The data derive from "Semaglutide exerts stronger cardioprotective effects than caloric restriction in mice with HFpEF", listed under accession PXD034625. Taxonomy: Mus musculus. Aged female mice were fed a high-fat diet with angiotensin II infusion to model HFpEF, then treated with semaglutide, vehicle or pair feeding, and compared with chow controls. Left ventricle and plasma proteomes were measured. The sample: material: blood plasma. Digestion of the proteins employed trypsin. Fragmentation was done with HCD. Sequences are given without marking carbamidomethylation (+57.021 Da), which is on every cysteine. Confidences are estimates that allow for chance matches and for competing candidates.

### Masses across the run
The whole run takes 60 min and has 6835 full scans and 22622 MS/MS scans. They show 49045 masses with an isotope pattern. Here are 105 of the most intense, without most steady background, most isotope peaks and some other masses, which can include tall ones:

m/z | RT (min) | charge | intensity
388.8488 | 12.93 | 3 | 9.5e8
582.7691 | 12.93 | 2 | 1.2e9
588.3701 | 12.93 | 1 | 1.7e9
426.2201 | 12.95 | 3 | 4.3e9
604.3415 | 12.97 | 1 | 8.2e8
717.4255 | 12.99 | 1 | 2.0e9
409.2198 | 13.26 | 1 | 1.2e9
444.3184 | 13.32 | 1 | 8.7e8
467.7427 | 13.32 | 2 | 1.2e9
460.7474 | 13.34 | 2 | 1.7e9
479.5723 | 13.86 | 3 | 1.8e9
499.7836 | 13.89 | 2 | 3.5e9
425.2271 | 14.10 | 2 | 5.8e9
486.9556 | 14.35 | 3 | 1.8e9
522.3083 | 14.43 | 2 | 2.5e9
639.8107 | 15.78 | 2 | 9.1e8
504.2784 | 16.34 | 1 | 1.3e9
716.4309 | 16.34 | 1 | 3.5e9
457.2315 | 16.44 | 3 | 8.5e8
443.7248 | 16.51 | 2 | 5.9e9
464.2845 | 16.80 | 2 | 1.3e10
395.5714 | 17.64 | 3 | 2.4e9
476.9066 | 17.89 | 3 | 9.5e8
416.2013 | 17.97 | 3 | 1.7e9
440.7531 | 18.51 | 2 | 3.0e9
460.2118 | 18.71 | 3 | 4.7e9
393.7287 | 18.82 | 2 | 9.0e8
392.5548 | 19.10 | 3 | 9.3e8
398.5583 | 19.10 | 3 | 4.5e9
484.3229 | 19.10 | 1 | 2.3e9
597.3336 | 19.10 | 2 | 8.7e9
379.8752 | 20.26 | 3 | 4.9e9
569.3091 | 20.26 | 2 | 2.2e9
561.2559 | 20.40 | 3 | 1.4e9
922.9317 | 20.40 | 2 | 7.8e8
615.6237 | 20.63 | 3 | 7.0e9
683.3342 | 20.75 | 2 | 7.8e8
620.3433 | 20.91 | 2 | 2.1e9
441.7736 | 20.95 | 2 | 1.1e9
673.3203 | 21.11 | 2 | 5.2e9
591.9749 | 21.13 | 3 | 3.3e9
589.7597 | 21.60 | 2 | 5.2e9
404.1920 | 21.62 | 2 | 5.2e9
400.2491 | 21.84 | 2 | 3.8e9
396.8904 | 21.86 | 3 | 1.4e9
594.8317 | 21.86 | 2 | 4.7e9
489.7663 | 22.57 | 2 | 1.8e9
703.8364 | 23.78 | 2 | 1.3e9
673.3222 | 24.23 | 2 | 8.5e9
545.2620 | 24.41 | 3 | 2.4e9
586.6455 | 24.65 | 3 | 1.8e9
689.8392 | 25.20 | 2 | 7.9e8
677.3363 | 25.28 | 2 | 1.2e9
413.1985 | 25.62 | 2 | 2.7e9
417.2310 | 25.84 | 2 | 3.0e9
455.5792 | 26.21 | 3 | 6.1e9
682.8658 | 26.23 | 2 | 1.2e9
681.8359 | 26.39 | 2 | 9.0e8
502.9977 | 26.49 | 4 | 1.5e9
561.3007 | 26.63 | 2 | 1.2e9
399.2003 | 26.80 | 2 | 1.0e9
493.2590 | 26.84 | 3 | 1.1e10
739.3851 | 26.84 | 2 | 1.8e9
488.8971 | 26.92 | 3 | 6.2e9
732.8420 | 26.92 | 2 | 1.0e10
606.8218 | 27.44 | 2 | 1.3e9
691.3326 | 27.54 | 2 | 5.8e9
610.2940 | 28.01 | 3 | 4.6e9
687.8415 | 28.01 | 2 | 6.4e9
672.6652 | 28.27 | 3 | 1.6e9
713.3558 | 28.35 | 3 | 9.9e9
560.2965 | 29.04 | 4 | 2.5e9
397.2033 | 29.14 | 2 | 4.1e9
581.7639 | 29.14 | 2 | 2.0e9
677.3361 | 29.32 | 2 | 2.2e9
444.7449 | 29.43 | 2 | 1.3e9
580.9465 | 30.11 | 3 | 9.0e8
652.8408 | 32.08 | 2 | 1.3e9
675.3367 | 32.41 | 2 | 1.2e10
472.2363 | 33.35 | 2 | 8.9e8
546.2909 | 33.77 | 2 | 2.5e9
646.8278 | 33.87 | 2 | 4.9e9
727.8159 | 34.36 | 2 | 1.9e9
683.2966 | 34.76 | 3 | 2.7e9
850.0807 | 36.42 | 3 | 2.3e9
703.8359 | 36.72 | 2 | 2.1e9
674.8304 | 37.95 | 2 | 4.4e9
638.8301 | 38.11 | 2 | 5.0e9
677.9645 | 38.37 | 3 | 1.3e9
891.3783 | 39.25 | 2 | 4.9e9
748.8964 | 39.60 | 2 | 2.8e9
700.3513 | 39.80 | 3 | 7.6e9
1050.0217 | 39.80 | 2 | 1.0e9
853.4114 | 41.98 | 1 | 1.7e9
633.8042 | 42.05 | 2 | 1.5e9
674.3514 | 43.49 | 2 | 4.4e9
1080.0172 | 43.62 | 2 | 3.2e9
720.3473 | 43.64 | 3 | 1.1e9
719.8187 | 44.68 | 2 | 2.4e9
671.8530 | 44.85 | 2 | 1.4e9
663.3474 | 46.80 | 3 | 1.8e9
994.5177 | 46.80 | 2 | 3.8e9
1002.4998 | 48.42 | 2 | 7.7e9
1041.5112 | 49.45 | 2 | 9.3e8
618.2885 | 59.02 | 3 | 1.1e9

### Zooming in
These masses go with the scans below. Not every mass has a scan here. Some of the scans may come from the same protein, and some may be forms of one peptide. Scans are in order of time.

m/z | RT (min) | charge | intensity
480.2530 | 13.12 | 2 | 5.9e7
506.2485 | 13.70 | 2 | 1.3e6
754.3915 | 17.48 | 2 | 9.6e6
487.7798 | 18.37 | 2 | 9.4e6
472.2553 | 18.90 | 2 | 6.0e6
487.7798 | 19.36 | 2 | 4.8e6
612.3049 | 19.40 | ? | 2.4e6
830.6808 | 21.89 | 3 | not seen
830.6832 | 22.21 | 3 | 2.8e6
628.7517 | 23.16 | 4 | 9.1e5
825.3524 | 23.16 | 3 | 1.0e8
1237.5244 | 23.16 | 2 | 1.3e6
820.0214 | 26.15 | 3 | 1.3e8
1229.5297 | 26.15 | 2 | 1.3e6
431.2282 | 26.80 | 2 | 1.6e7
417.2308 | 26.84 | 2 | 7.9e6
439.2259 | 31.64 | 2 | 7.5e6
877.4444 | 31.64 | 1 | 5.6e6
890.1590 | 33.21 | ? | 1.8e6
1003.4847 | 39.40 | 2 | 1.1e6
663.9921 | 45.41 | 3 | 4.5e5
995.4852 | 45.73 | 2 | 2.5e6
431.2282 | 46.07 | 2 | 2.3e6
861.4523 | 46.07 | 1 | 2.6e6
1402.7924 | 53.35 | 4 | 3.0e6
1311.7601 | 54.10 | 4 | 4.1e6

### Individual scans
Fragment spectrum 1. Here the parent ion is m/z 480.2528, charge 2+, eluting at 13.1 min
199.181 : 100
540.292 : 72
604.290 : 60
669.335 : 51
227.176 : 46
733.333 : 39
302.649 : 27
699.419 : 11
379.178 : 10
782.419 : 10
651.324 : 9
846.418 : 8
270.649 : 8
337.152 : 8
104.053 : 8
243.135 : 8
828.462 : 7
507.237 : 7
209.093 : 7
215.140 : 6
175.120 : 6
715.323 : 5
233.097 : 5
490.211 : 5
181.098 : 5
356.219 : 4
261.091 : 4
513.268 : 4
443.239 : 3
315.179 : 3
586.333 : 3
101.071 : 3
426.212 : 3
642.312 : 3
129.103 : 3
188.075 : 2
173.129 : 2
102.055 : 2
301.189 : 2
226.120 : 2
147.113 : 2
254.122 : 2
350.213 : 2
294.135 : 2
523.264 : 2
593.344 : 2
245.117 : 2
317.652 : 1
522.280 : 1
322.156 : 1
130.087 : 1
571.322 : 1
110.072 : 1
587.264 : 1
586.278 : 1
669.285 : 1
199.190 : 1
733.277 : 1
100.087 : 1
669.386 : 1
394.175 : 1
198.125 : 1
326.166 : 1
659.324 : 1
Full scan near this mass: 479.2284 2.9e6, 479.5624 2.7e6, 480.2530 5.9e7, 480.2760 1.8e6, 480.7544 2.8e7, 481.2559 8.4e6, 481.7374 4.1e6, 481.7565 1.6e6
Peptide matches:
1) IIEPQGM[+15.9949]R (prob. 0.99)
Annotated peaks: 101.071 imm Q, 102.055 imm E, 104.053 imm M, 175.120 y(1), 198.125 internal PQ-CO, 199.181 a(2), 215.140 internal IE-CO, 226.120 internal PQ, 227.176 b(2), 243.135 internal IE, 254.122 y(4)^2, 270.649 y(5)-CH4SO^2, 294.135 y(5)-NH3^2, 302.649 y(5)^2, 315.179 y(3)-CH4SO, 322.156 y(2), 356.219 b(3), 379.178 y(3), 443.239 y(4)-CH4SO, 490.211 y(4)-NH3, 507.237 y(4), 540.292 y(5)-CH4SO, 587.264 y(5)-NH3, 604.290 y(5), 669.335 y(6)-CH4SO, 715.323 y(6)-H2O, 733.333 y(6), 782.419 y(7)-CH4SO, 846.418 y(7)

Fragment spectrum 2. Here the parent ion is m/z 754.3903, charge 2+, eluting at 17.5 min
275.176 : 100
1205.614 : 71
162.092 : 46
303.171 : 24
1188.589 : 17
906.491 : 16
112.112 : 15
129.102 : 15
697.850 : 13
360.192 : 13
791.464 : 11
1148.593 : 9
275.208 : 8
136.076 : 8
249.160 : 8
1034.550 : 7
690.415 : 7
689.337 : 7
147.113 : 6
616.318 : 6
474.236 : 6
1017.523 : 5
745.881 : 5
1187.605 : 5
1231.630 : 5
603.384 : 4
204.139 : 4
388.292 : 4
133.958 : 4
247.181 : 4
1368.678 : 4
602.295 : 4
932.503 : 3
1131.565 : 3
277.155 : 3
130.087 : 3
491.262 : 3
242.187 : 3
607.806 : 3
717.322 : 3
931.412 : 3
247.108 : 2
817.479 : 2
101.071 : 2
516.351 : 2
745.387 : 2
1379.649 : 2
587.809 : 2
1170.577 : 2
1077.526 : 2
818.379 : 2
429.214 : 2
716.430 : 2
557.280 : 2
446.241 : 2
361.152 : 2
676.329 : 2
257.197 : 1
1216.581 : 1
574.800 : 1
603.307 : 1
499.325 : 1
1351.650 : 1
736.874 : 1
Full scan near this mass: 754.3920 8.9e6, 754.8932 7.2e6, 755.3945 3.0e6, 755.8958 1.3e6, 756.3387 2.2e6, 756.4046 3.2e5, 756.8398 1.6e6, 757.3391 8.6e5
Peptide matches:
1) [+26.0157]-IYGNQDTSSQLKK (prob. 0.50)
Annotated peaks: 101.071 imm Q, 112.112 a(1), 129.102 y(1)-H2O, 130.087 y(1)-NH3, 136.076 imm Y, 147.113 y(1), 242.187 internal LK, 257.197 y(2)-H2O, 275.176 a(2), 275.208 y(2), 303.171 b(2), 360.192 b(3), 388.292 y(3), 446.241 a(4), 474.236 b(4), 499.325 y(4)-NH3, 516.351 y(4), 574.800 y(10)^2, 602.295 b(5), 603.307 y(11)^2, 603.384 y(5), 676.329 y(12)-NH3^2, 690.415 y(6), 717.322 b(6), 745.387 p-H2O^2, 745.881 p-NH3^2, 791.464 y(7), 906.491 y(8), 1017.523 y(9)-NH3, 1034.550 y(9), 1131.565 y(10)-NH3, 1148.593 y(10), 1187.605 y(11)-H2O, 1188.589 y(11)-NH3, 1205.614 y(11), 1351.650 y(12)-NH3, 1368.678 y(12)

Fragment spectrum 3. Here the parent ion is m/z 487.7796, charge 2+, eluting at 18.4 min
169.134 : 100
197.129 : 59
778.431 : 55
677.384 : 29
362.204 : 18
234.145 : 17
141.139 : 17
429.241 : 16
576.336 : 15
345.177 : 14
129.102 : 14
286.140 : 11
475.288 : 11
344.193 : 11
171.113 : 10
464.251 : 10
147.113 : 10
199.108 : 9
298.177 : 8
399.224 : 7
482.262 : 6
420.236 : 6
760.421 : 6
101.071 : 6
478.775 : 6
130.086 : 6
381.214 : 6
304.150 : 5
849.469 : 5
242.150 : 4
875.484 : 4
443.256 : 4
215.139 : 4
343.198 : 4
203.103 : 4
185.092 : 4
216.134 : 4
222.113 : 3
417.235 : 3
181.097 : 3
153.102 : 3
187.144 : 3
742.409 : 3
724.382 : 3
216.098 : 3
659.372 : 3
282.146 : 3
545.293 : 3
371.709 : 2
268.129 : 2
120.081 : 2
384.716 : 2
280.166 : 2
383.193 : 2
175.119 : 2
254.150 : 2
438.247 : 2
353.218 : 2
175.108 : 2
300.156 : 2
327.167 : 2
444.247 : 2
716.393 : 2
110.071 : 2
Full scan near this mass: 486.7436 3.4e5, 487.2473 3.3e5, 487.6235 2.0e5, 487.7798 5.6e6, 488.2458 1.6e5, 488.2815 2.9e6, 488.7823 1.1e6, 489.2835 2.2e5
Peptide matches:
1) [+26.0157]-VATTTIQSK (prob. 0.75)
Annotated peaks: 101.071 imm Q, 129.102 y(1)-H2O, 130.086 y(1)-NH3, 147.113 y(1), 169.134 a(2), 175.108 internal TT-CO, 185.092 internal TT-H2O, 187.144 internal TI-CO, 197.129 b(2), 203.103 internal TT, 215.139 internal TI, 216.098 internal QS, 216.134 y(2)-H2O, 234.145 y(2), 242.150 internal IQ, 280.166 b(3)-H2O, 286.140 internal TTT-H2O, 298.177 b(3), 304.150 internal TTT, 343.198 internal TIQ, 344.193 y(3)-H2O, 345.177 y(3)-NH3, 362.204 y(3), 381.214 b(4)-H2O, 399.224 b(4), 417.235 internal TTTI, 444.247 internal TTIQ, 475.288 y(4), 478.775 p-H2O^2, 482.262 b(5)-H2O, 576.336 y(5), 659.372 y(6)-H2O, 677.384 y(6), 724.382 b(7)-NH3, 760.421 y(7)-H2O, 778.431 y(7), 849.469 y(8)

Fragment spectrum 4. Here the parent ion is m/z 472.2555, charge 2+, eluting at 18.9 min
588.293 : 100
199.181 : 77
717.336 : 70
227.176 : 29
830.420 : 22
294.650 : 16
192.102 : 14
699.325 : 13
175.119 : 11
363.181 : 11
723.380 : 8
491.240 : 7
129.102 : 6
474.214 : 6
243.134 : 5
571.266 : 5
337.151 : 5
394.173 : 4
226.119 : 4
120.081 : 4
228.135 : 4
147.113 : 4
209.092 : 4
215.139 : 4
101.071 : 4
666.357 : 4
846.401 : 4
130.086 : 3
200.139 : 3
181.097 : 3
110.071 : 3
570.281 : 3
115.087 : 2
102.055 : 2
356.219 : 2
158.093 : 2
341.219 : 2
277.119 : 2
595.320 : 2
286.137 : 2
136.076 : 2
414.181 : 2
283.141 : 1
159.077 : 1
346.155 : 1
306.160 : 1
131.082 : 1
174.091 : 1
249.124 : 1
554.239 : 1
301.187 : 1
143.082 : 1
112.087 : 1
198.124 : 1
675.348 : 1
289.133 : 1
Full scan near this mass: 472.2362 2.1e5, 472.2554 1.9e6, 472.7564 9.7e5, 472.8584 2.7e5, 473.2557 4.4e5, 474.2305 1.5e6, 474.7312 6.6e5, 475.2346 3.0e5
Against scan 1, the neutral mass is about 15.99 Da lighter. Shared peaks include that scan's b(2), b(3) and y(1). Shifted by that mass, divided by the ion's charge: scan 1's y(2) to 306.160, y(3) to 363.181, y(4) to 491.240, y(5) to 588.293, y(5)^2 to 294.650.
Peptide matches:
1) IIEPQGMR (prob. 0.99)
Annotated peaks: 101.071 imm Q, 102.055 imm E, 112.087 imm R-NH3, 158.093 y(1)-NH3, 175.119 y(1), 198.124 internal PQ-CO, 199.181 a(2), 215.139 internal IE-CO, 226.119 internal PQ, 227.176 b(2), 243.134 internal IE, 283.141 internal PQG, 286.137 y(5)-NH3^2, 289.133 y(2)-NH3, 294.650 y(5)^2, 306.160 y(2), 346.155 y(3)-NH3, 356.219 b(3), 363.181 y(3), 414.181 internal PQGM, 474.214 y(4)-NH3, 491.240 y(4), 571.266 y(5)-NH3, 588.293 y(5), 699.325 y(6)-H2O, 717.336 y(6), 830.420 y(7)

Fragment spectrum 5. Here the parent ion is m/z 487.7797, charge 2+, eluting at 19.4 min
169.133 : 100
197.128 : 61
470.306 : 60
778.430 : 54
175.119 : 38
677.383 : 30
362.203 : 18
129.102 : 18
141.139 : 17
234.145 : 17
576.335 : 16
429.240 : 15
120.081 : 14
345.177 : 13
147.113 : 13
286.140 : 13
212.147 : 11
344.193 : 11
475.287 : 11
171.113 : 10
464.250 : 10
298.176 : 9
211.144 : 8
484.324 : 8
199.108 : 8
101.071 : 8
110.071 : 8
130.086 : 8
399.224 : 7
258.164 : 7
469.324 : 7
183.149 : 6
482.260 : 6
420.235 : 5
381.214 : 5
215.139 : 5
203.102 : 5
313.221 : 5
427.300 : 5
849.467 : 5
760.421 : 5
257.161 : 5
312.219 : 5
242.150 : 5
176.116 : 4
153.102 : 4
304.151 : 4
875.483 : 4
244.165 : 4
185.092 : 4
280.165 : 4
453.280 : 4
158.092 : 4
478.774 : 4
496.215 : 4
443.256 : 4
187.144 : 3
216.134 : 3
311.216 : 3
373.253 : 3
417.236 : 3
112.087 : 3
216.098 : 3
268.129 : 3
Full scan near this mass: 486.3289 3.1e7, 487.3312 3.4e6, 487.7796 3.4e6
Peptide matches:
1) [+26.0157]-VATTTIQSK (prob. 0.85)
Annotated peaks: 101.071 imm Q, 129.102 y(1)-H2O, 130.086 y(1)-NH3, 147.113 y(1), 169.133 a(2), 185.092 internal TT-H2O, 187.144 internal TI-CO, 197.128 b(2), 203.102 internal TT, 215.139 internal TI, 216.098 internal QS, 216.134 y(2)-H2O, 234.145 y(2), 242.150 internal IQ, 280.165 b(3)-H2O, 286.140 internal TTT-H2O, 298.176 b(3), 304.151 internal TTT, 344.193 y(3)-H2O, 345.177 y(3)-NH3, 362.203 y(3), 381.214 b(4)-H2O, 399.224 b(4), 417.236 internal TTTI, 475.287 y(4), 478.774 p-H2O^2, 482.260 b(5)-H2O, 576.335 y(5), 677.383 y(6), 760.421 y(7)-H2O, 778.430 y(7), 849.467 y(8)

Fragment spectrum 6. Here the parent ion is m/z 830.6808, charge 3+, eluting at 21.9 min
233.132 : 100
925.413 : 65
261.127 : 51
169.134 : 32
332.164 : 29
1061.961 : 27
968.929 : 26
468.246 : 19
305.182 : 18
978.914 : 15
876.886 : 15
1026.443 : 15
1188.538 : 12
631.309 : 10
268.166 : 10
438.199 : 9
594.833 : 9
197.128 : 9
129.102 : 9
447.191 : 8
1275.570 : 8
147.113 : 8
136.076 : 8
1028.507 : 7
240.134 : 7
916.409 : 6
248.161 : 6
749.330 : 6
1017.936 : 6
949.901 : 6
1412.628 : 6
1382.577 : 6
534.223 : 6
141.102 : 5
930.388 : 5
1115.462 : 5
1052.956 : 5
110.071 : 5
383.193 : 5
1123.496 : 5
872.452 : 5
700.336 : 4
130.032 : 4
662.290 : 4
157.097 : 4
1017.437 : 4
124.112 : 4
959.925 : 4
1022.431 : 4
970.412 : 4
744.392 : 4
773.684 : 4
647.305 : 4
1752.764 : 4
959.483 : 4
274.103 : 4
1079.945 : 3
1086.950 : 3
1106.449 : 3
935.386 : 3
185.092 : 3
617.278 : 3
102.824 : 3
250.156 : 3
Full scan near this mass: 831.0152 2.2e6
Peptide matches:
1) M[+15.9949]LADSPP[+15.9949]QDHSCCSGALYYGTK (prob. 0.35)
2) M[+15.9949]LADSPPQDH[+15.9949]SCCSGALYYGTK (prob. 0.30)
The peaks do not settle the modification site.
Annotated peaks for the leading candidate: 110.071 imm H, 129.102 y(1)-H2O, 136.076 imm Y, 147.113 y(1), 157.097 internal SP-CO, 185.092 internal SP, 197.128 b(2)-CH4SO, 233.132 a(2), 248.161 y(2), 261.127 b(2), 268.166 b(3)-CH4SO, 274.103 internal ADS, 305.182 y(3), 332.164 b(3), 383.193 b(4)-CH4SO, 447.191 b(4), 468.246 y(4), 534.223 b(5), 631.309 y(5), 744.392 y(6), 872.452 y(8), 959.483 y(9), 978.914 y(17)^2, 1022.431 y(18)^2, 1079.945 y(19)^2, 1106.449 b(10)-H2O, 1115.462 y(20)^2

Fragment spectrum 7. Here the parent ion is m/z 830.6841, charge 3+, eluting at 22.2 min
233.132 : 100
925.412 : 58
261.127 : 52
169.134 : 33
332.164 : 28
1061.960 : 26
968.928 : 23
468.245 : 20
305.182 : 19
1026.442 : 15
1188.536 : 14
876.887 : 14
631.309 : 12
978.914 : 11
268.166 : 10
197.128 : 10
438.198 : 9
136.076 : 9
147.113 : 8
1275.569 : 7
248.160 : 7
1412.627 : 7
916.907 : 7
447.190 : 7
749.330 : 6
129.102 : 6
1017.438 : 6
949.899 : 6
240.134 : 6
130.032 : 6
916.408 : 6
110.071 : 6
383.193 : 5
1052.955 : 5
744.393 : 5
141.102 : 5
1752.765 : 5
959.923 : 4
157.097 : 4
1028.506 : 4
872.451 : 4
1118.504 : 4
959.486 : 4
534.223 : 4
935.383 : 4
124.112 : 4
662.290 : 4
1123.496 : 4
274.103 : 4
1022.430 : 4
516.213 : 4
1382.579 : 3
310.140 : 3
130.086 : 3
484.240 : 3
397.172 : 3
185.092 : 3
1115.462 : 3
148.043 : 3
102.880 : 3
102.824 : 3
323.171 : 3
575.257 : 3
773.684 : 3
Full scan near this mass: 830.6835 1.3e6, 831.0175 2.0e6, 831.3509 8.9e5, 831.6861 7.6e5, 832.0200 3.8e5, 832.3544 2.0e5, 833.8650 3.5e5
Peptide matches:
1) M[+15.9949]LADSPP[+15.9949]QDHSCCSGALYYGTK (prob. 0.25)
2) M[+15.9949]LADSP[+15.9949]PQDHSCCSGALYYGTK (prob. 0.25)
3) M[+15.9949]LADSPPQDH[+15.9949]SCCSGALYYGTK (prob. 0.20)
The peaks do not settle the modification site.
Annotated peaks for the leading candidate: 110.071 imm H, 129.102 y(1)-H2O, 130.086 y(1)-NH3, 136.076 imm Y, 147.113 y(1), 157.097 internal SP-CO, 185.092 internal SP, 197.128 b(2)-CH4SO, 233.132 a(2), 248.160 y(2), 261.127 b(2), 268.166 b(3)-CH4SO, 274.103 internal ADS, 305.182 y(3), 332.164 b(3), 383.193 b(4)-CH4SO, 447.190 b(4), 468.245 y(4), 516.213 b(5)-H2O, 534.223 b(5), 631.309 y(5), 744.393 y(6), 872.451 y(8), 959.486 y(9), 978.914 y(17)^2, 1022.430 y(18)^2, 1115.462 y(20)^2

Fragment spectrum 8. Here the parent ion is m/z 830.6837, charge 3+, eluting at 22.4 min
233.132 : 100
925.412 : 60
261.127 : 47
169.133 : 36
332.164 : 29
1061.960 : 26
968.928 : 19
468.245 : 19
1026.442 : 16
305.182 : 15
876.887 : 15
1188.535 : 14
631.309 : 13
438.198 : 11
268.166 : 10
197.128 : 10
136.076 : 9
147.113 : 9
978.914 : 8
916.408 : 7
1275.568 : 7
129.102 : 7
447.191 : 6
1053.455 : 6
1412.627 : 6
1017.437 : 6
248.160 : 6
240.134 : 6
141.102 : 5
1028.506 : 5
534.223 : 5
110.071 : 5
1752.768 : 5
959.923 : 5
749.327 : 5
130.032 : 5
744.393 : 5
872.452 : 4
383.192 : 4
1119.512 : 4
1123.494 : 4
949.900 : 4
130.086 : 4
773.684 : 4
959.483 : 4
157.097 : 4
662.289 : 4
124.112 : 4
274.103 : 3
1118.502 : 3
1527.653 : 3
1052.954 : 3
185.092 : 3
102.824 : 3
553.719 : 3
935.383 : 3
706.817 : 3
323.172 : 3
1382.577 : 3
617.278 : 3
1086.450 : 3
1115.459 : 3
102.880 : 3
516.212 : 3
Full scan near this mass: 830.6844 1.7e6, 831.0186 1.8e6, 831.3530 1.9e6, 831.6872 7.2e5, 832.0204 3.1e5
Peptide matches:
1) M[+15.9949]LADSPP[+15.9949]QDHSCCSGALYYGTK (prob. 0.25)
2) M[+15.9949]LADSP[+15.9949]PQDHSCCSGALYYGTK (prob. 0.25)
3) M[+15.9949]LADSPPQDH[+15.9949]SCCSGALYYGTK (prob. 0.20)
The peaks do not settle the modification site.
Annotated peaks for the leading candidate: 110.071 imm H, 129.102 y(1)-H2O, 130.086 y(1)-NH3, 136.076 imm Y, 147.113 y(1), 157.097 internal SP-CO, 185.092 internal SP, 197.128 b(2)-CH4SO, 233.132 a(2), 248.160 y(2), 261.127 b(2), 268.166 b(3)-CH4SO, 274.103 internal ADS, 305.182 y(3), 332.164 b(3), 383.192 b(4)-CH4SO, 447.191 b(4), 468.245 y(4), 516.212 b(5)-H2O, 534.223 b(5), 631.309 y(5), 744.393 y(6), 872.452 y(8), 959.483 y(9), 978.914 y(17)^2, 1115.459 y(20)^2, 1119.512 y(10)

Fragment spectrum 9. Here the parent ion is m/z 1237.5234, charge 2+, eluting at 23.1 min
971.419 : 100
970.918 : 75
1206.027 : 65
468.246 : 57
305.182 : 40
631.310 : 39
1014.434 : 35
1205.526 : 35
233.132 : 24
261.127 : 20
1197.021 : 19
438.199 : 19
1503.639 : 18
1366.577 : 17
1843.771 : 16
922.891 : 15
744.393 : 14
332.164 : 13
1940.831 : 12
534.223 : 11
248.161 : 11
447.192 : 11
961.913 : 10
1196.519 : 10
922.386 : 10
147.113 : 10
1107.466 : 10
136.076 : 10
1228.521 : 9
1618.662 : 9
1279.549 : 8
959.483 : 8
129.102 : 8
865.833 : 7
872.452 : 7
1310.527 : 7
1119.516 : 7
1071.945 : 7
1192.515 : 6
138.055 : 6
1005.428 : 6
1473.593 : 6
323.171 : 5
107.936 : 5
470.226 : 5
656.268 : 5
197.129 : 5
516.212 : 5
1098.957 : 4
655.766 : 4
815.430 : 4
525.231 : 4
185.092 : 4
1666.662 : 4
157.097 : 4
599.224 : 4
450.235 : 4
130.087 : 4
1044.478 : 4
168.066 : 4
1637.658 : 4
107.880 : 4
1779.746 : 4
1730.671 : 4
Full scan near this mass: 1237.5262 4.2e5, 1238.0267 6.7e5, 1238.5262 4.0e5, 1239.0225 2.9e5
Peptide matches:
1) M[+15.9949]LADSPPQDHSCCSGALYYGTK (prob. 0.99)
Annotated peaks: 129.102 y(1)-H2O, 130.087 y(1)-NH3, 136.076 imm Y, 147.113 y(1), 157.097 internal SP-CO, 185.092 internal SP, 197.129 b(2)-CH4SO, 233.132 a(2), 248.161 y(2), 261.127 b(2), 305.182 y(3), 323.171 internal PPQ, 332.164 b(3), 438.199 internal PPQD, 447.192 b(4), 450.235 y(4)-H2O, 468.246 y(4), 470.226 b(5)-CH4SO, 516.212 b(5)-H2O, 534.223 b(5), 631.310 y(5), 744.393 y(6), 815.430 y(7), 865.833 b(16)^2, 872.452 y(8), 959.483 y(9), 961.913 y(17)-H2O^2, 970.918 y(17)^2, 971.419 b(9), 1005.428 y(18)-H2O^2, 1014.434 y(18)^2, 1044.478 b(10)-CH4SO, 1071.945 y(19)^2, 1098.957 y(20)-NH3^2, 1107.466 y(20)^2, 1119.516 y(10), 1205.526 p-CH4SO^2, 1206.027 p-CH4SO^2 13C, 1228.521 p-H2O^2, 1279.549 y(11), 1366.577 y(12), 1503.639 y(13), 1618.662 y(14), 1666.662 b(16)-CH4SO, 1730.671 b(16), 1779.746 b(17)-CH4SO, 1940.831 y(17)

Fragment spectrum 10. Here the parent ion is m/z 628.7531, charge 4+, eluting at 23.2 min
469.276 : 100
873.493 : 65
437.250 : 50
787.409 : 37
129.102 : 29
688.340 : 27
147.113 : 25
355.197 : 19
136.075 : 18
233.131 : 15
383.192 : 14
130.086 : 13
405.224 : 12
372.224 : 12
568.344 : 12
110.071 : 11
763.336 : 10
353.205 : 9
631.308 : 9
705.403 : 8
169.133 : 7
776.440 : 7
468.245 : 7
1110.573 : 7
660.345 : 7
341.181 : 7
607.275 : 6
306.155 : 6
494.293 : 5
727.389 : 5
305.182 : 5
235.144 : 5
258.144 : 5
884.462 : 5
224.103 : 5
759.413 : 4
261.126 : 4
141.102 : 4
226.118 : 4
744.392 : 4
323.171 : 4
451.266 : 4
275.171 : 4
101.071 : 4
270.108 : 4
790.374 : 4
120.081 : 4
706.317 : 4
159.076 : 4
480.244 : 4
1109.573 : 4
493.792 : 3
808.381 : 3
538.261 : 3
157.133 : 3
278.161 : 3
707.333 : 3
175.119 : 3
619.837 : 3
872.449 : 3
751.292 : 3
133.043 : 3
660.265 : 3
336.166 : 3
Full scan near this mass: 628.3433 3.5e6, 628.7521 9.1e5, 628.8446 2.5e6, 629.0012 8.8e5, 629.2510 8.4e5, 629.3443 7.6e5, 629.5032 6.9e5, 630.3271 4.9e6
Peptide matches:
1) M[+15.9949]LADSPPQDHSCCSGALYYGTK with a calcium ion in place of two protons (+37.947 Da) (unlocalised) (prob. 0.40)
Annotated peaks: 101.071 imm Q, 110.071 imm H, 129.102 y(1)-H2O, 130.086 y(1)-NH3, 133.043 imm C(cam), 136.075 imm Y, 147.113 y(1), 233.131 a(2), 261.126 b(2), 305.182 y(3), 383.192 b(4)-CH4SO, 468.245 y(4), 480.244 y(9)^2, 631.308 y(5), 660.265 y(17)^3, 744.392 y(6), 751.292 y(20)^3, 872.449 y(8)

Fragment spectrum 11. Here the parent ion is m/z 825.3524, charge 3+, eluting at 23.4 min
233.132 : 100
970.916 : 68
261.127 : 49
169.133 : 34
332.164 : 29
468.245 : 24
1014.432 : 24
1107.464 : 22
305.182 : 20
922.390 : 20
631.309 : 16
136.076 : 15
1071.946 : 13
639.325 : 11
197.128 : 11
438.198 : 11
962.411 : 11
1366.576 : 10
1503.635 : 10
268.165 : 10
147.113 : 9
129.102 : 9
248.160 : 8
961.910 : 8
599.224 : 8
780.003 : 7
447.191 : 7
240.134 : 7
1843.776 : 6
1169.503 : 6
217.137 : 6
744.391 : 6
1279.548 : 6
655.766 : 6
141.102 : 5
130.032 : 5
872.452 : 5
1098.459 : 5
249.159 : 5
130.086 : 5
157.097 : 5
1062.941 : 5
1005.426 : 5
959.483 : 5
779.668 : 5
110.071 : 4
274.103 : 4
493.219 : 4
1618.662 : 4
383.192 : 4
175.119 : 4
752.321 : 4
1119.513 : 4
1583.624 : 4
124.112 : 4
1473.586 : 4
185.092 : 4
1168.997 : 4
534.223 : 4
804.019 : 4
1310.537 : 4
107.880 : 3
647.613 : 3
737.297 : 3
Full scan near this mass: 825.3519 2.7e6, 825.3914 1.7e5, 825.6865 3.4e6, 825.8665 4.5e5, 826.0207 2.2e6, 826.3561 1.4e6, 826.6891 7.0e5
Same neutral mass as scan 9, in a different charge state and at about the same time. The peaks in common include scan 9's y(11), y(12), y(13), y(14), y(17)^2, y(18)^2, y(19)^2 and y(20)^2.
Peptide matches:
1) M[+15.9949]LADSPPQDHSCCSGALYYGTK (prob. 0.99)
Annotated peaks: 110.071 imm H, 129.102 y(1)-H2O, 130.086 y(1)-NH3, 136.076 imm Y, 147.113 y(1), 157.097 internal SP-CO, 185.092 internal SP, 197.128 b(2)-CH4SO, 233.132 a(2), 248.160 y(2), 261.127 b(2), 268.165 b(3)-CH4SO, 274.103 internal ADS, 305.182 y(3), 332.164 b(3), 383.192 b(4)-CH4SO, 438.198 internal PPQD, 447.191 b(4), 468.245 y(4), 534.223 b(5), 631.309 y(5), 744.391 y(6), 752.321 y(13)^2, 804.019 p-CH4SO^3, 872.452 y(8), 959.483 y(9), 961.910 y(17)-H2O^2, 962.411 y(17)-NH3^2, 970.916 y(17)^2, 1005.426 y(18)-H2O^2, 1014.432 y(18)^2, 1062.941 y(19)-H2O^2, 1071.946 y(19)^2, 1098.459 y(20)-H2O^2, 1107.464 y(20)^2, 1119.513 y(10), 1279.548 y(11), 1366.576 y(12), 1503.635 y(13), 1618.662 y(14)

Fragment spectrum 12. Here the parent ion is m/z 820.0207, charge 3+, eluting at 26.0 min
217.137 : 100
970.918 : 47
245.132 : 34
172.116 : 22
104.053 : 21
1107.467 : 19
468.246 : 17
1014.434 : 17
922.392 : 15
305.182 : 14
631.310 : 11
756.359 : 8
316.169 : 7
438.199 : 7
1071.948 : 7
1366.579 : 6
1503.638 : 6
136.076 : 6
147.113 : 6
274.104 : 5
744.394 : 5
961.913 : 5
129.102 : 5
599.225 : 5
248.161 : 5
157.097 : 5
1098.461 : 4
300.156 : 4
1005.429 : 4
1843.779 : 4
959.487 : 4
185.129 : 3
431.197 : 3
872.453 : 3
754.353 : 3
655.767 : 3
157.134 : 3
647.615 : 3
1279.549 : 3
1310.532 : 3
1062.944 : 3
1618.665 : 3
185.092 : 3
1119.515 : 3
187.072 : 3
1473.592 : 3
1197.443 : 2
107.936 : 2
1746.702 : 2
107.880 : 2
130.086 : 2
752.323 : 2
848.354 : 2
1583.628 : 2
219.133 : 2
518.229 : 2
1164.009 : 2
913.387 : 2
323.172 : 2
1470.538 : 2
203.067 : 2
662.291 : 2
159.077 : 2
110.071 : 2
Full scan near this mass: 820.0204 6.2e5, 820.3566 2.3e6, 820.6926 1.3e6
Against scan 9, this peptide measures about 15.99 Da lighter. Shared peaks include scan 9's y(11), y(12), y(13), y(14), y(17)^2, y(18)^2, y(19)^2 and y(20)^2. Shifted by that mass: that scan's b(2) to 245.132, b(3) to 316.169, b(4) to 431.197, b(5) to 518.229.
Peptide matches:
1) MLADSPPQDHSCCSGALYYGTK (prob. 0.99)
Annotated peaks: 104.053 imm M, 110.071 imm H, 129.102 y(1)-H2O, 130.086 y(1)-NH3, 136.076 imm Y, 147.113 y(1), 157.097 internal SP-CO, 157.134 internal LA-CO, 159.077 internal GT, 185.092 internal SP, 185.129 internal LA, 187.072 internal AD, 203.067 internal DS, 217.137 a(2), 245.132 b(2), 248.161 y(2), 274.104 internal ADS, 300.156 internal LAD, 305.182 y(3), 316.169 b(3), 323.172 internal PPQ, 431.197 b(4), 438.199 internal PPQD, 468.246 y(4), 518.229 b(5), 631.310 y(5), 662.291 internal PPQDHS, 744.394 y(6), 752.323 y(13)^2, 872.453 y(8), 913.387 y(16)-H2O^2, 922.392 y(16)^2, 959.487 y(9), 961.913 y(17)-H2O^2, 970.918 y(17)^2, 1005.429 y(18)-H2O^2, 1014.434 y(18)^2, 1062.944 y(19)-H2O^2, 1071.948 y(19)^2, 1098.461 y(20)-H2O^2, 1107.467 y(20)^2, 1119.515 y(10), 1164.009 y(21)^2, 1279.549 y(11), 1366.579 y(12), 1503.638 y(13), 1618.665 y(14), 1843.779 y(16)

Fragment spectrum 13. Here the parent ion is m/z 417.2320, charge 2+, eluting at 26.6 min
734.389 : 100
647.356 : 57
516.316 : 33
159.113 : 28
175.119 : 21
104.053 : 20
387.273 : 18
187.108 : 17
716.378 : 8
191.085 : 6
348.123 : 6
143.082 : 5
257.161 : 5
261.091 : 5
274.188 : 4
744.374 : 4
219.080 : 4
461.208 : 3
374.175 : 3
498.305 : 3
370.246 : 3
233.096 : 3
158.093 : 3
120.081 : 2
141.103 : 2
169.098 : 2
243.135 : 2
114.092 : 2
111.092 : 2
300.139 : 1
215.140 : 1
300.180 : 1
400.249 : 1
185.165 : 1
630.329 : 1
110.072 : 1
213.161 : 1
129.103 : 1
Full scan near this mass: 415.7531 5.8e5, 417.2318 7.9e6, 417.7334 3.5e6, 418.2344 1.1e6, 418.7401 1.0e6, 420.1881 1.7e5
Peptide matches:
1) VSMELVR (prob. 0.99)
Annotated peaks: 104.053 imm M, 158.093 y(1)-NH3, 159.113 a(2), 169.098 b(2)-H2O, 175.119 y(1), 185.165 internal LV-CO, 187.108 b(2), 191.085 internal SM-CO, 213.161 internal LV, 215.140 internal EL-CO, 219.080 internal SM, 233.096 internal ME-CO, 243.135 internal EL, 257.161 y(2)-NH3, 261.091 internal ME, 274.188 y(2), 300.139 b(3)-H2O, 348.123 internal SME, 370.246 y(3)-NH3, 374.175 internal MEL, 387.273 y(3), 461.208 internal SMEL, 498.305 y(4)-H2O, 516.316 y(4), 630.329 y(5)-NH3, 647.356 y(5), 716.378 y(6)-H2O, 734.389 y(6)

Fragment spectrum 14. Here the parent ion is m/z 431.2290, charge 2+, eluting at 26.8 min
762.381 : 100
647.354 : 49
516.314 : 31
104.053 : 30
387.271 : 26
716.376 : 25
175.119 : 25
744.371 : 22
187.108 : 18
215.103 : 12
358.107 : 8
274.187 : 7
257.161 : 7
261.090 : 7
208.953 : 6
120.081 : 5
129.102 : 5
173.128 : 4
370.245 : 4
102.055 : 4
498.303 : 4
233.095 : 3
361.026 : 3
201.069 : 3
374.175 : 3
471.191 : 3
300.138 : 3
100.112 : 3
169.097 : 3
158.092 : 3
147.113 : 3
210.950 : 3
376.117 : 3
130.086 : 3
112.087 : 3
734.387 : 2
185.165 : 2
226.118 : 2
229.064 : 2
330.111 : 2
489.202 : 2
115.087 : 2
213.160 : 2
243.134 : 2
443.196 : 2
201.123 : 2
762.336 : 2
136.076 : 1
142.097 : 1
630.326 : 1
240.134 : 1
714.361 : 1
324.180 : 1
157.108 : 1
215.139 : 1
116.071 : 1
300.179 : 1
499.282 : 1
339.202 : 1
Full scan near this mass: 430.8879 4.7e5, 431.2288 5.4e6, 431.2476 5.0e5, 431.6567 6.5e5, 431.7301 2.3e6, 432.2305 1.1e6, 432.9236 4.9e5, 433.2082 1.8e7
Compared with scan 13, this peptide measures about 27.99 Da heavier. The peaks in common include scan 13's y(1), y(2), y(3), y(4) and y(5). Shifted by that mass: scan 13's b(2) to 215.103, y(6) to 762.381.
Peptide matches:
1) VS[+27.9949]MELVR (prob. 0.80)
2) [+27.9949]-VSMELVR (prob. 0.10)
The peaks do not settle the modification site.
Annotated peaks for the leading candidate: 102.055 imm E, 104.053 imm M, 112.087 imm R-NH3, 157.108 y(1)-H2O, 158.092 y(1)-NH3, 175.119 y(1), 185.165 internal LV-CO, 187.108 a(2), 213.160 internal LV, 215.103 b(2), 215.139 internal EL-CO, 233.095 internal ME-CO, 243.134 internal EL, 257.161 y(2)-NH3, 261.090 internal ME, 274.187 y(2), 324.180 y(5)^2, 358.107 internal S[+27.9949]ME-H2O, 370.245 y(3)-NH3, 374.175 internal MEL, 376.117 internal S[+27.9949]ME, 387.271 y(3), 489.202 internal S[+27.9949]MEL, 498.303 y(4)-H2O, 499.282 y(4)-NH3, 516.314 y(4), 630.326 y(5)-NH3, 647.354 y(5), 744.371 y(6)-H2O, 762.381 y(6)

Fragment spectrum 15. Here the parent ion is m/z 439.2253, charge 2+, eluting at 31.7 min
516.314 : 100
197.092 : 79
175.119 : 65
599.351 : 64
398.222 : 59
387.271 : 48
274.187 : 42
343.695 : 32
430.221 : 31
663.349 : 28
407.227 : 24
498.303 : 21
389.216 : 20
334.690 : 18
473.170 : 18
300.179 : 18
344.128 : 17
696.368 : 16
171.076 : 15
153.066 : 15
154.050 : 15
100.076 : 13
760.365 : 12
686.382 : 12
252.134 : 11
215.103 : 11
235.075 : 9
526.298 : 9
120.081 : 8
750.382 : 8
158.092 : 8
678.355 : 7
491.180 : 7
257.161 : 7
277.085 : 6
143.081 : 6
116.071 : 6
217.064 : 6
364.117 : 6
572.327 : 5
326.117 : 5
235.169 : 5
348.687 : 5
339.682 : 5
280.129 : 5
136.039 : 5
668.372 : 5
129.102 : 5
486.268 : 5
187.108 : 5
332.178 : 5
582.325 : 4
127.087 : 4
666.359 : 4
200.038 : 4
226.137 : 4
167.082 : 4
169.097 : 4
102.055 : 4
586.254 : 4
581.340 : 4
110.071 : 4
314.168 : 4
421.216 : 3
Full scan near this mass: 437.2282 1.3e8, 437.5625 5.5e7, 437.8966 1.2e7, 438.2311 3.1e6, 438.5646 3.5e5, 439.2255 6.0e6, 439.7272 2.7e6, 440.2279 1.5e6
Relative to scan 13, this peptide measures about 43.99 Da heavier. Shared peaks include that scan's y(1), y(2), y(3) and y(4).
Peptide matches:
1) [+27.9949]-VSM[+15.9949]ELVR (prob. 0.90)
Annotated peaks: 100.076 a(1), 102.055 imm E, 158.092 y(1)-NH3, 175.119 y(1), 187.108 a(2), 197.092 b(2)-H2O, 215.103 b(2), 217.064 internal SM[+15.9949]-H2O, 235.075 internal SM[+15.9949], 257.161 y(2)-NH3, 274.187 y(2), 277.085 internal M[+15.9949]E, 300.179 y(5)-CH4SO^2, 332.178 y(5)^2, 344.128 b(3)-H2O, 364.117 internal SM[+15.9949]E, 387.271 y(3), 407.227 p-CH4SO^2, 430.221 p-H2O^2, 473.170 b(4)-H2O, 491.180 b(4), 498.303 y(4)-H2O, 516.314 y(4), 586.254 b(5)-H2O, 599.351 y(5)-CH4SO, 663.349 y(5), 686.382 y(6)-CH4SO, 750.382 y(6)

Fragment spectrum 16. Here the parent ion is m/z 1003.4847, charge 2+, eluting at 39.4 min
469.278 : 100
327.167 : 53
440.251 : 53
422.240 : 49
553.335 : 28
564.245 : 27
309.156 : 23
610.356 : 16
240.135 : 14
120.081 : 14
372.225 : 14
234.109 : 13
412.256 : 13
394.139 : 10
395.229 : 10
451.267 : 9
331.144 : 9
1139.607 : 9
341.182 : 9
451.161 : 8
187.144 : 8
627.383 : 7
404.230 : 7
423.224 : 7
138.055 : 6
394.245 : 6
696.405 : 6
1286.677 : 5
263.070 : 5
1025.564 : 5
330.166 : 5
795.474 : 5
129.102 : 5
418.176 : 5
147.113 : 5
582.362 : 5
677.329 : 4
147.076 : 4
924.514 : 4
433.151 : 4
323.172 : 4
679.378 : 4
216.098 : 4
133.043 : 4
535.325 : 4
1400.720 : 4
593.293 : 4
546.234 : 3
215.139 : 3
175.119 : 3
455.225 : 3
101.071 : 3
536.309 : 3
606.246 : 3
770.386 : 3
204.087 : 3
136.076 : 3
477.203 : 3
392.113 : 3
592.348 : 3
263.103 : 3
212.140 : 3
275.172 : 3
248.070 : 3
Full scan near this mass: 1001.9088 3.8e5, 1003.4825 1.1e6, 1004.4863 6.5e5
Peptide matches:
1) TLDM[+15.9949]ENFNTEVNIPPGAK (prob. 0.99)
Annotated peaks: 120.081 imm F, 129.102 y(1)-H2O, 147.113 y(1), 187.144 a(2), 215.139 b(2), 275.172 y(3), 323.172 internal PPGA, 330.166 b(3), 372.225 y(4), 392.113 internal DM[+15.9949]E, 422.240 internal NIPP, 469.278 y(5), 477.203 b(4), 582.362 y(6), 606.246 b(5), 679.378 y(7)-NH3, 696.405 y(7), 795.474 y(8), 924.514 y(9), 1025.564 y(10), 1139.607 y(11), 1286.677 y(12), 1400.720 y(13)

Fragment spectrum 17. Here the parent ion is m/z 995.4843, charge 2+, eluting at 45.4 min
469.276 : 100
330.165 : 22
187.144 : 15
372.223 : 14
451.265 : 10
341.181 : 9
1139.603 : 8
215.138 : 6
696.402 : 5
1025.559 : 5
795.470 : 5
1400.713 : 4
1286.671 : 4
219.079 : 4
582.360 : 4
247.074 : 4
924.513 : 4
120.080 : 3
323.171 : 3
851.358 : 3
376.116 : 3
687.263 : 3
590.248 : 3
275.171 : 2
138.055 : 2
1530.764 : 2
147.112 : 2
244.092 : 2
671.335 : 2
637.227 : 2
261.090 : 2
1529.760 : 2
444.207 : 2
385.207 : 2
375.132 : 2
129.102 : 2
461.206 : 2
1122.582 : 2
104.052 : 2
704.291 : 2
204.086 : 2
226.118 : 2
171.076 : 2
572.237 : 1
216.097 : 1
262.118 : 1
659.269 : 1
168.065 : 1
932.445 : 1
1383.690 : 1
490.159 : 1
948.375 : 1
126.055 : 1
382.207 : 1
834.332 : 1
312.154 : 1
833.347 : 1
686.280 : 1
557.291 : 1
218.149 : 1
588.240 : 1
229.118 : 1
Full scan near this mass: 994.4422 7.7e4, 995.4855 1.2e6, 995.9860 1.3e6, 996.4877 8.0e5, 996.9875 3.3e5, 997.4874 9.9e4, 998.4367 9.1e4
Relative to scan 16, the neutral mass is about 16.00 Da lighter. Recurring here: scan 16's y(6), y(7), y(8), y(9), y(10), y(11), y(12) and y(13). Shifted by that mass: that scan's b(4) to 461.206, b(5) to 590.248.
Peptide matches:
1) TLDMENFNTEVNIPPGAK (prob. 0.99)
Annotated peaks: 104.052 imm M, 120.080 imm F, 129.102 y(1)-H2O, 147.112 y(1), 187.144 a(2), 215.138 b(2), 216.097 internal NT, 218.149 y(2), 219.079 internal DM-CO, 226.118 internal PGA, 229.118 internal LD, 244.092 internal EN, 247.074 internal DM, 261.090 internal ME, 262.118 internal NF, 275.171 y(3), 312.154 b(3)-H2O, 323.171 internal PPGA, 330.165 b(3), 372.223 y(4), 375.132 internal MEN, 376.116 internal DME, 444.207 internal NTEV, 461.206 b(4), 469.276 y(5), 490.159 internal DMEN, 572.237 b(5)-H2O, 582.360 y(6), 590.248 b(5), 686.280 b(6)-H2O, 687.263 b(6)-NH3, 696.402 y(7), 704.291 b(6), 795.470 y(8), 833.347 b(7)-H2O, 834.332 b(7)-NH3, 851.358 b(7), 924.513 y(9), 948.375 b(8)-NH3, 1025.559 y(10), 1122.582 y(11)-NH3, 1139.603 y(11), 1286.671 y(12), 1383.690 y(13)-NH3, 1400.713 y(13), 1529.760 y(14), 1530.764 y(14) 13C

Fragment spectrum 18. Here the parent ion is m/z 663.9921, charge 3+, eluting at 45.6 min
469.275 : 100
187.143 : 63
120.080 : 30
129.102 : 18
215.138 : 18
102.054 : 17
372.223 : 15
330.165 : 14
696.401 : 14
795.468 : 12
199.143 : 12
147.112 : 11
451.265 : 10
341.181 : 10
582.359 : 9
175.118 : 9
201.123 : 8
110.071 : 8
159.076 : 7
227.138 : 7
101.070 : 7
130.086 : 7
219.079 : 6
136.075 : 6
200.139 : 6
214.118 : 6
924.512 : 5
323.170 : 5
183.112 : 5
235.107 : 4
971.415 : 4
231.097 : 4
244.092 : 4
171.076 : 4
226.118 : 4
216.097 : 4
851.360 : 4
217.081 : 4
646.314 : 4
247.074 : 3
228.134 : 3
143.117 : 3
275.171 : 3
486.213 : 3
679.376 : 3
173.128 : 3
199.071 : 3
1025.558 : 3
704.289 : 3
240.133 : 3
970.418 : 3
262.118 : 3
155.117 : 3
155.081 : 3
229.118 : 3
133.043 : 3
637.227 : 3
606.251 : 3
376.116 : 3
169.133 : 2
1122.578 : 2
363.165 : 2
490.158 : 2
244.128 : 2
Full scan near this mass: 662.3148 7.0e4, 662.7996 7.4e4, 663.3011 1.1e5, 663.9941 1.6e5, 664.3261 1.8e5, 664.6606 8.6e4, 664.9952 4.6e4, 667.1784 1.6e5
The same neutral mass as scan 17, in a different charge state and at about the same time. Recurring here: scan 17's y(3), y(4), y(5), y(6), y(7), y(8), y(9) and y(10).
Peptide matches:
1) TLDMENFNTEVNIPPGAK (prob. 0.99)
Annotated peaks: 102.054 imm E, 120.080 imm F, 129.102 y(1)-H2O, 130.086 y(1)-NH3, 147.112 y(1), 155.081 internal PG, 187.143 a(2), 200.139 y(2)-H2O, 201.123 y(2)-NH3, 214.118 internal VN, 215.138 b(2), 216.097 internal NT, 219.079 internal DM-CO, 226.118 internal PGA, 228.134 internal NI, 229.118 internal LD, 231.097 internal TE, 244.092 internal EN, 247.074 internal DM, 262.118 internal NF, 275.171 y(3), 323.170 internal PPGA, 330.165 b(3), 363.165 internal FNT, 372.223 y(4), 376.116 internal DME, 469.275 y(5), 490.158 internal DMEN, 582.359 y(6), 679.376 y(7)-NH3, 696.401 y(7), 704.289 b(6), 795.468 y(8), 851.360 b(7), 924.512 y(9), 1025.558 y(10), 1122.578 y(11)-NH3

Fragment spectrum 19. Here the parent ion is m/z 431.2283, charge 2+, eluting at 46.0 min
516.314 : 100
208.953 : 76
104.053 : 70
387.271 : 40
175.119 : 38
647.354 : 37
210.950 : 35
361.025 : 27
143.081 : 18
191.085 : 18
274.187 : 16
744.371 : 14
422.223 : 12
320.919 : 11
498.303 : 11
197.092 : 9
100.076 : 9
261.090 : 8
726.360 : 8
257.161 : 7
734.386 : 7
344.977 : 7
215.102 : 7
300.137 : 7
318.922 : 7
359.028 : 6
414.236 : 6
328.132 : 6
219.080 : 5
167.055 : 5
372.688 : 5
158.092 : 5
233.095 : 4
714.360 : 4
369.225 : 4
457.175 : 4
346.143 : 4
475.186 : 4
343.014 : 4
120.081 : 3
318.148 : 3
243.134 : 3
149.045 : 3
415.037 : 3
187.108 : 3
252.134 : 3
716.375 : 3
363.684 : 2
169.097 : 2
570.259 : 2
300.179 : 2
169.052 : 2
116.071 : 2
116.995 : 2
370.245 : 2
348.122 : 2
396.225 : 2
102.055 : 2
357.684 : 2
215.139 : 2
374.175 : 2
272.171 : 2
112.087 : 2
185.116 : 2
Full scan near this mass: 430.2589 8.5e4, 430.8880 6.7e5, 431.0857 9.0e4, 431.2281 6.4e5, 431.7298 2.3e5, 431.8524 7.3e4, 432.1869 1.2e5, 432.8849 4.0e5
Against scan 15, the neutral mass is about 15.99 Da lighter. Recurring here: that scan's b(2), y(1), y(2), y(3) and y(4). Shifted by that mass: scan 15's b(4) to 475.186, y(5) to 647.354, y(6) to 734.386.
Peptide matches:
1) [+27.9949]-VSMELVR (prob. 0.90)
Annotated peaks: 100.076 a(1), 102.055 imm E, 104.053 imm M, 112.087 imm R-NH3, 158.092 y(1)-NH3, 175.119 y(1), 187.108 a(2), 191.085 internal SM-CO, 197.092 b(2)-H2O, 215.102 b(2), 215.139 internal EL-CO, 219.080 internal SM, 233.095 internal ME-CO, 243.134 internal EL, 257.161 y(2)-NH3, 261.090 internal ME, 274.187 y(2), 318.148 a(3), 328.132 b(3)-H2O, 346.143 b(3), 348.122 internal SME, 370.245 y(3)-NH3, 374.175 internal MEL, 387.271 y(3), 422.223 p-H2O^2, 457.175 b(4)-H2O, 475.186 b(4), 498.303 y(4)-H2O, 516.314 y(4), 570.259 b(5)-H2O, 647.354 y(5), 716.375 y(6)-H2O, 734.386 y(6)

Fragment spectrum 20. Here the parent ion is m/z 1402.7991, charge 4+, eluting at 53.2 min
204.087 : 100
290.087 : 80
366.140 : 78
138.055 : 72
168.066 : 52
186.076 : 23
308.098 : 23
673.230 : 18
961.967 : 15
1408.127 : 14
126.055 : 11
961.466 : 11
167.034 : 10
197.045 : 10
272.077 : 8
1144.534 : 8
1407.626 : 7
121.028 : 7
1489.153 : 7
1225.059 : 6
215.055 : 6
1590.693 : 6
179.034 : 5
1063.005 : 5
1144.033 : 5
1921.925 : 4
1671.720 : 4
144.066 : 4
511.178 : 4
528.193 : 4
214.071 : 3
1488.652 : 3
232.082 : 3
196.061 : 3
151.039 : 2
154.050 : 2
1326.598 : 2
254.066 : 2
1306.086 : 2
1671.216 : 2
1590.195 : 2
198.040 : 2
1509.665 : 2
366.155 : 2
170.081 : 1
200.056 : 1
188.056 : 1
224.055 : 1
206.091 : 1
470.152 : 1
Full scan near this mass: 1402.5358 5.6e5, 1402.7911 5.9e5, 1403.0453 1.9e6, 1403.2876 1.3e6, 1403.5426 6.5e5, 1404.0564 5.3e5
Peptide matches: no confident match

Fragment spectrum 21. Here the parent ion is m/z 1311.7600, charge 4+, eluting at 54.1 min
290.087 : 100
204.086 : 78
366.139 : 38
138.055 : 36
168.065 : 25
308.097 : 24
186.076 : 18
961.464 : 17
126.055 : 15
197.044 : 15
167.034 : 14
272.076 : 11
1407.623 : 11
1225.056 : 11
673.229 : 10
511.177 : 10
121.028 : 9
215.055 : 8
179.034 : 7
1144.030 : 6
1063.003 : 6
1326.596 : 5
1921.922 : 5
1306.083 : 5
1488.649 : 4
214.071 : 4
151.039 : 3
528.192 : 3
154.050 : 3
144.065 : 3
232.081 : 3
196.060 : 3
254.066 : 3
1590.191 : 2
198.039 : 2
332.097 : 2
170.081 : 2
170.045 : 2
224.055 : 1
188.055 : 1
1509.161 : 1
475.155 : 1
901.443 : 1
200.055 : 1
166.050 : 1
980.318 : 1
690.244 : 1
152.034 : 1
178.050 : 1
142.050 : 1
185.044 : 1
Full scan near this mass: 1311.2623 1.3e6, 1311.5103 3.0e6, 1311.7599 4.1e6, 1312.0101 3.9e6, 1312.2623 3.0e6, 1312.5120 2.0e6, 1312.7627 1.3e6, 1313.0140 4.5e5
Peptide matches: no peptide assigned

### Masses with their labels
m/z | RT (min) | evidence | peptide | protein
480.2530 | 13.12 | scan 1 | IIEPQGM[+15.9949]R | Itih2
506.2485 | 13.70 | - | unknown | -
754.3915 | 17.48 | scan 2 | [+26.0157]-IYGNQDTSSQLKK (uncertain) | Itih2, if the peptide is right
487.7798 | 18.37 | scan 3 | [+26.0157]-VATTTIQSK (uncertain) | Itih2, if the peptide is right
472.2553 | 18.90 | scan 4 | IIEPQGMR | Itih2
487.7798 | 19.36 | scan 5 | [+26.0157]-VATTTIQSK | Itih2
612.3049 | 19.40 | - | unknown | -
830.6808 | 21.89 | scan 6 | M[+15.9949]LADSPP[+15.9949]QDHSCCSGALYYGTK (only a guess) | Itih2, if the peptide is right
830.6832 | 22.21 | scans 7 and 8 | M[+15.9949]LADSPP[+15.9949]QDHSCCSGALYYGTK (only a guess) | Itih2, if the peptide is right
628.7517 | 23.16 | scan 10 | M[+15.9949]LADSPPQDHSCCSGALYYGTK with a calcium ion in place of two protons (+37.947 Da) (unlocalised) (only a guess) | Itih2, if the peptide is right
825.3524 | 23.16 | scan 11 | M[+15.9949]LADSPPQDHSCCSGALYYGTK | Itih2
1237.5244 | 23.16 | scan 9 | M[+15.9949]LADSPPQDHSCCSGALYYGTK | Itih2
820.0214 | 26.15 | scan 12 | MLADSPPQDHSCCSGALYYGTK | Itih2
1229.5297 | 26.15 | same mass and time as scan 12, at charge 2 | MLADSPPQDHSCCSGALYYGTK | Itih2
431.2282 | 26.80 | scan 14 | VS[+27.9949]MELVR (site uncertain) | A1bg
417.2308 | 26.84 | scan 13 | VSMELVR | A1bg
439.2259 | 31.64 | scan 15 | [+27.9949]-VSM[+15.9949]ELVR | A1bg
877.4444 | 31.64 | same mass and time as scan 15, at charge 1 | [+27.9949]-VSM[+15.9949]ELVR | A1bg
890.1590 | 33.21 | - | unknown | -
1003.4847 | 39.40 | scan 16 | TLDM[+15.9949]ENFNTEVNIPPGAK | Itih2
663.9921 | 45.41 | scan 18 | TLDMENFNTEVNIPPGAK | Itih2
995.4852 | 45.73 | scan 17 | TLDMENFNTEVNIPPGAK | Itih2
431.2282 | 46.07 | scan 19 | [+27.9949]-VSMELVR | A1bg
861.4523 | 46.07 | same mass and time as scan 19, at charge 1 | [+27.9949]-VSMELVR | A1bg
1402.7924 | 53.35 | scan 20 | unknown | -
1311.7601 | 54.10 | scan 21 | unknown | -

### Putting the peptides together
- Scans 1, 4, 5, 9, 11, 12, 16, 17 and 18: 4 peptides of Inter-alpha-trypsin inhibitor heavy chain H2 (Itih2, Q61703). These scans cover residues 85-93, 159-176, 215-222 and 639-660 of its 946 residues. Scans 2, 3, 6, 7, 8 and 10 may belong here too.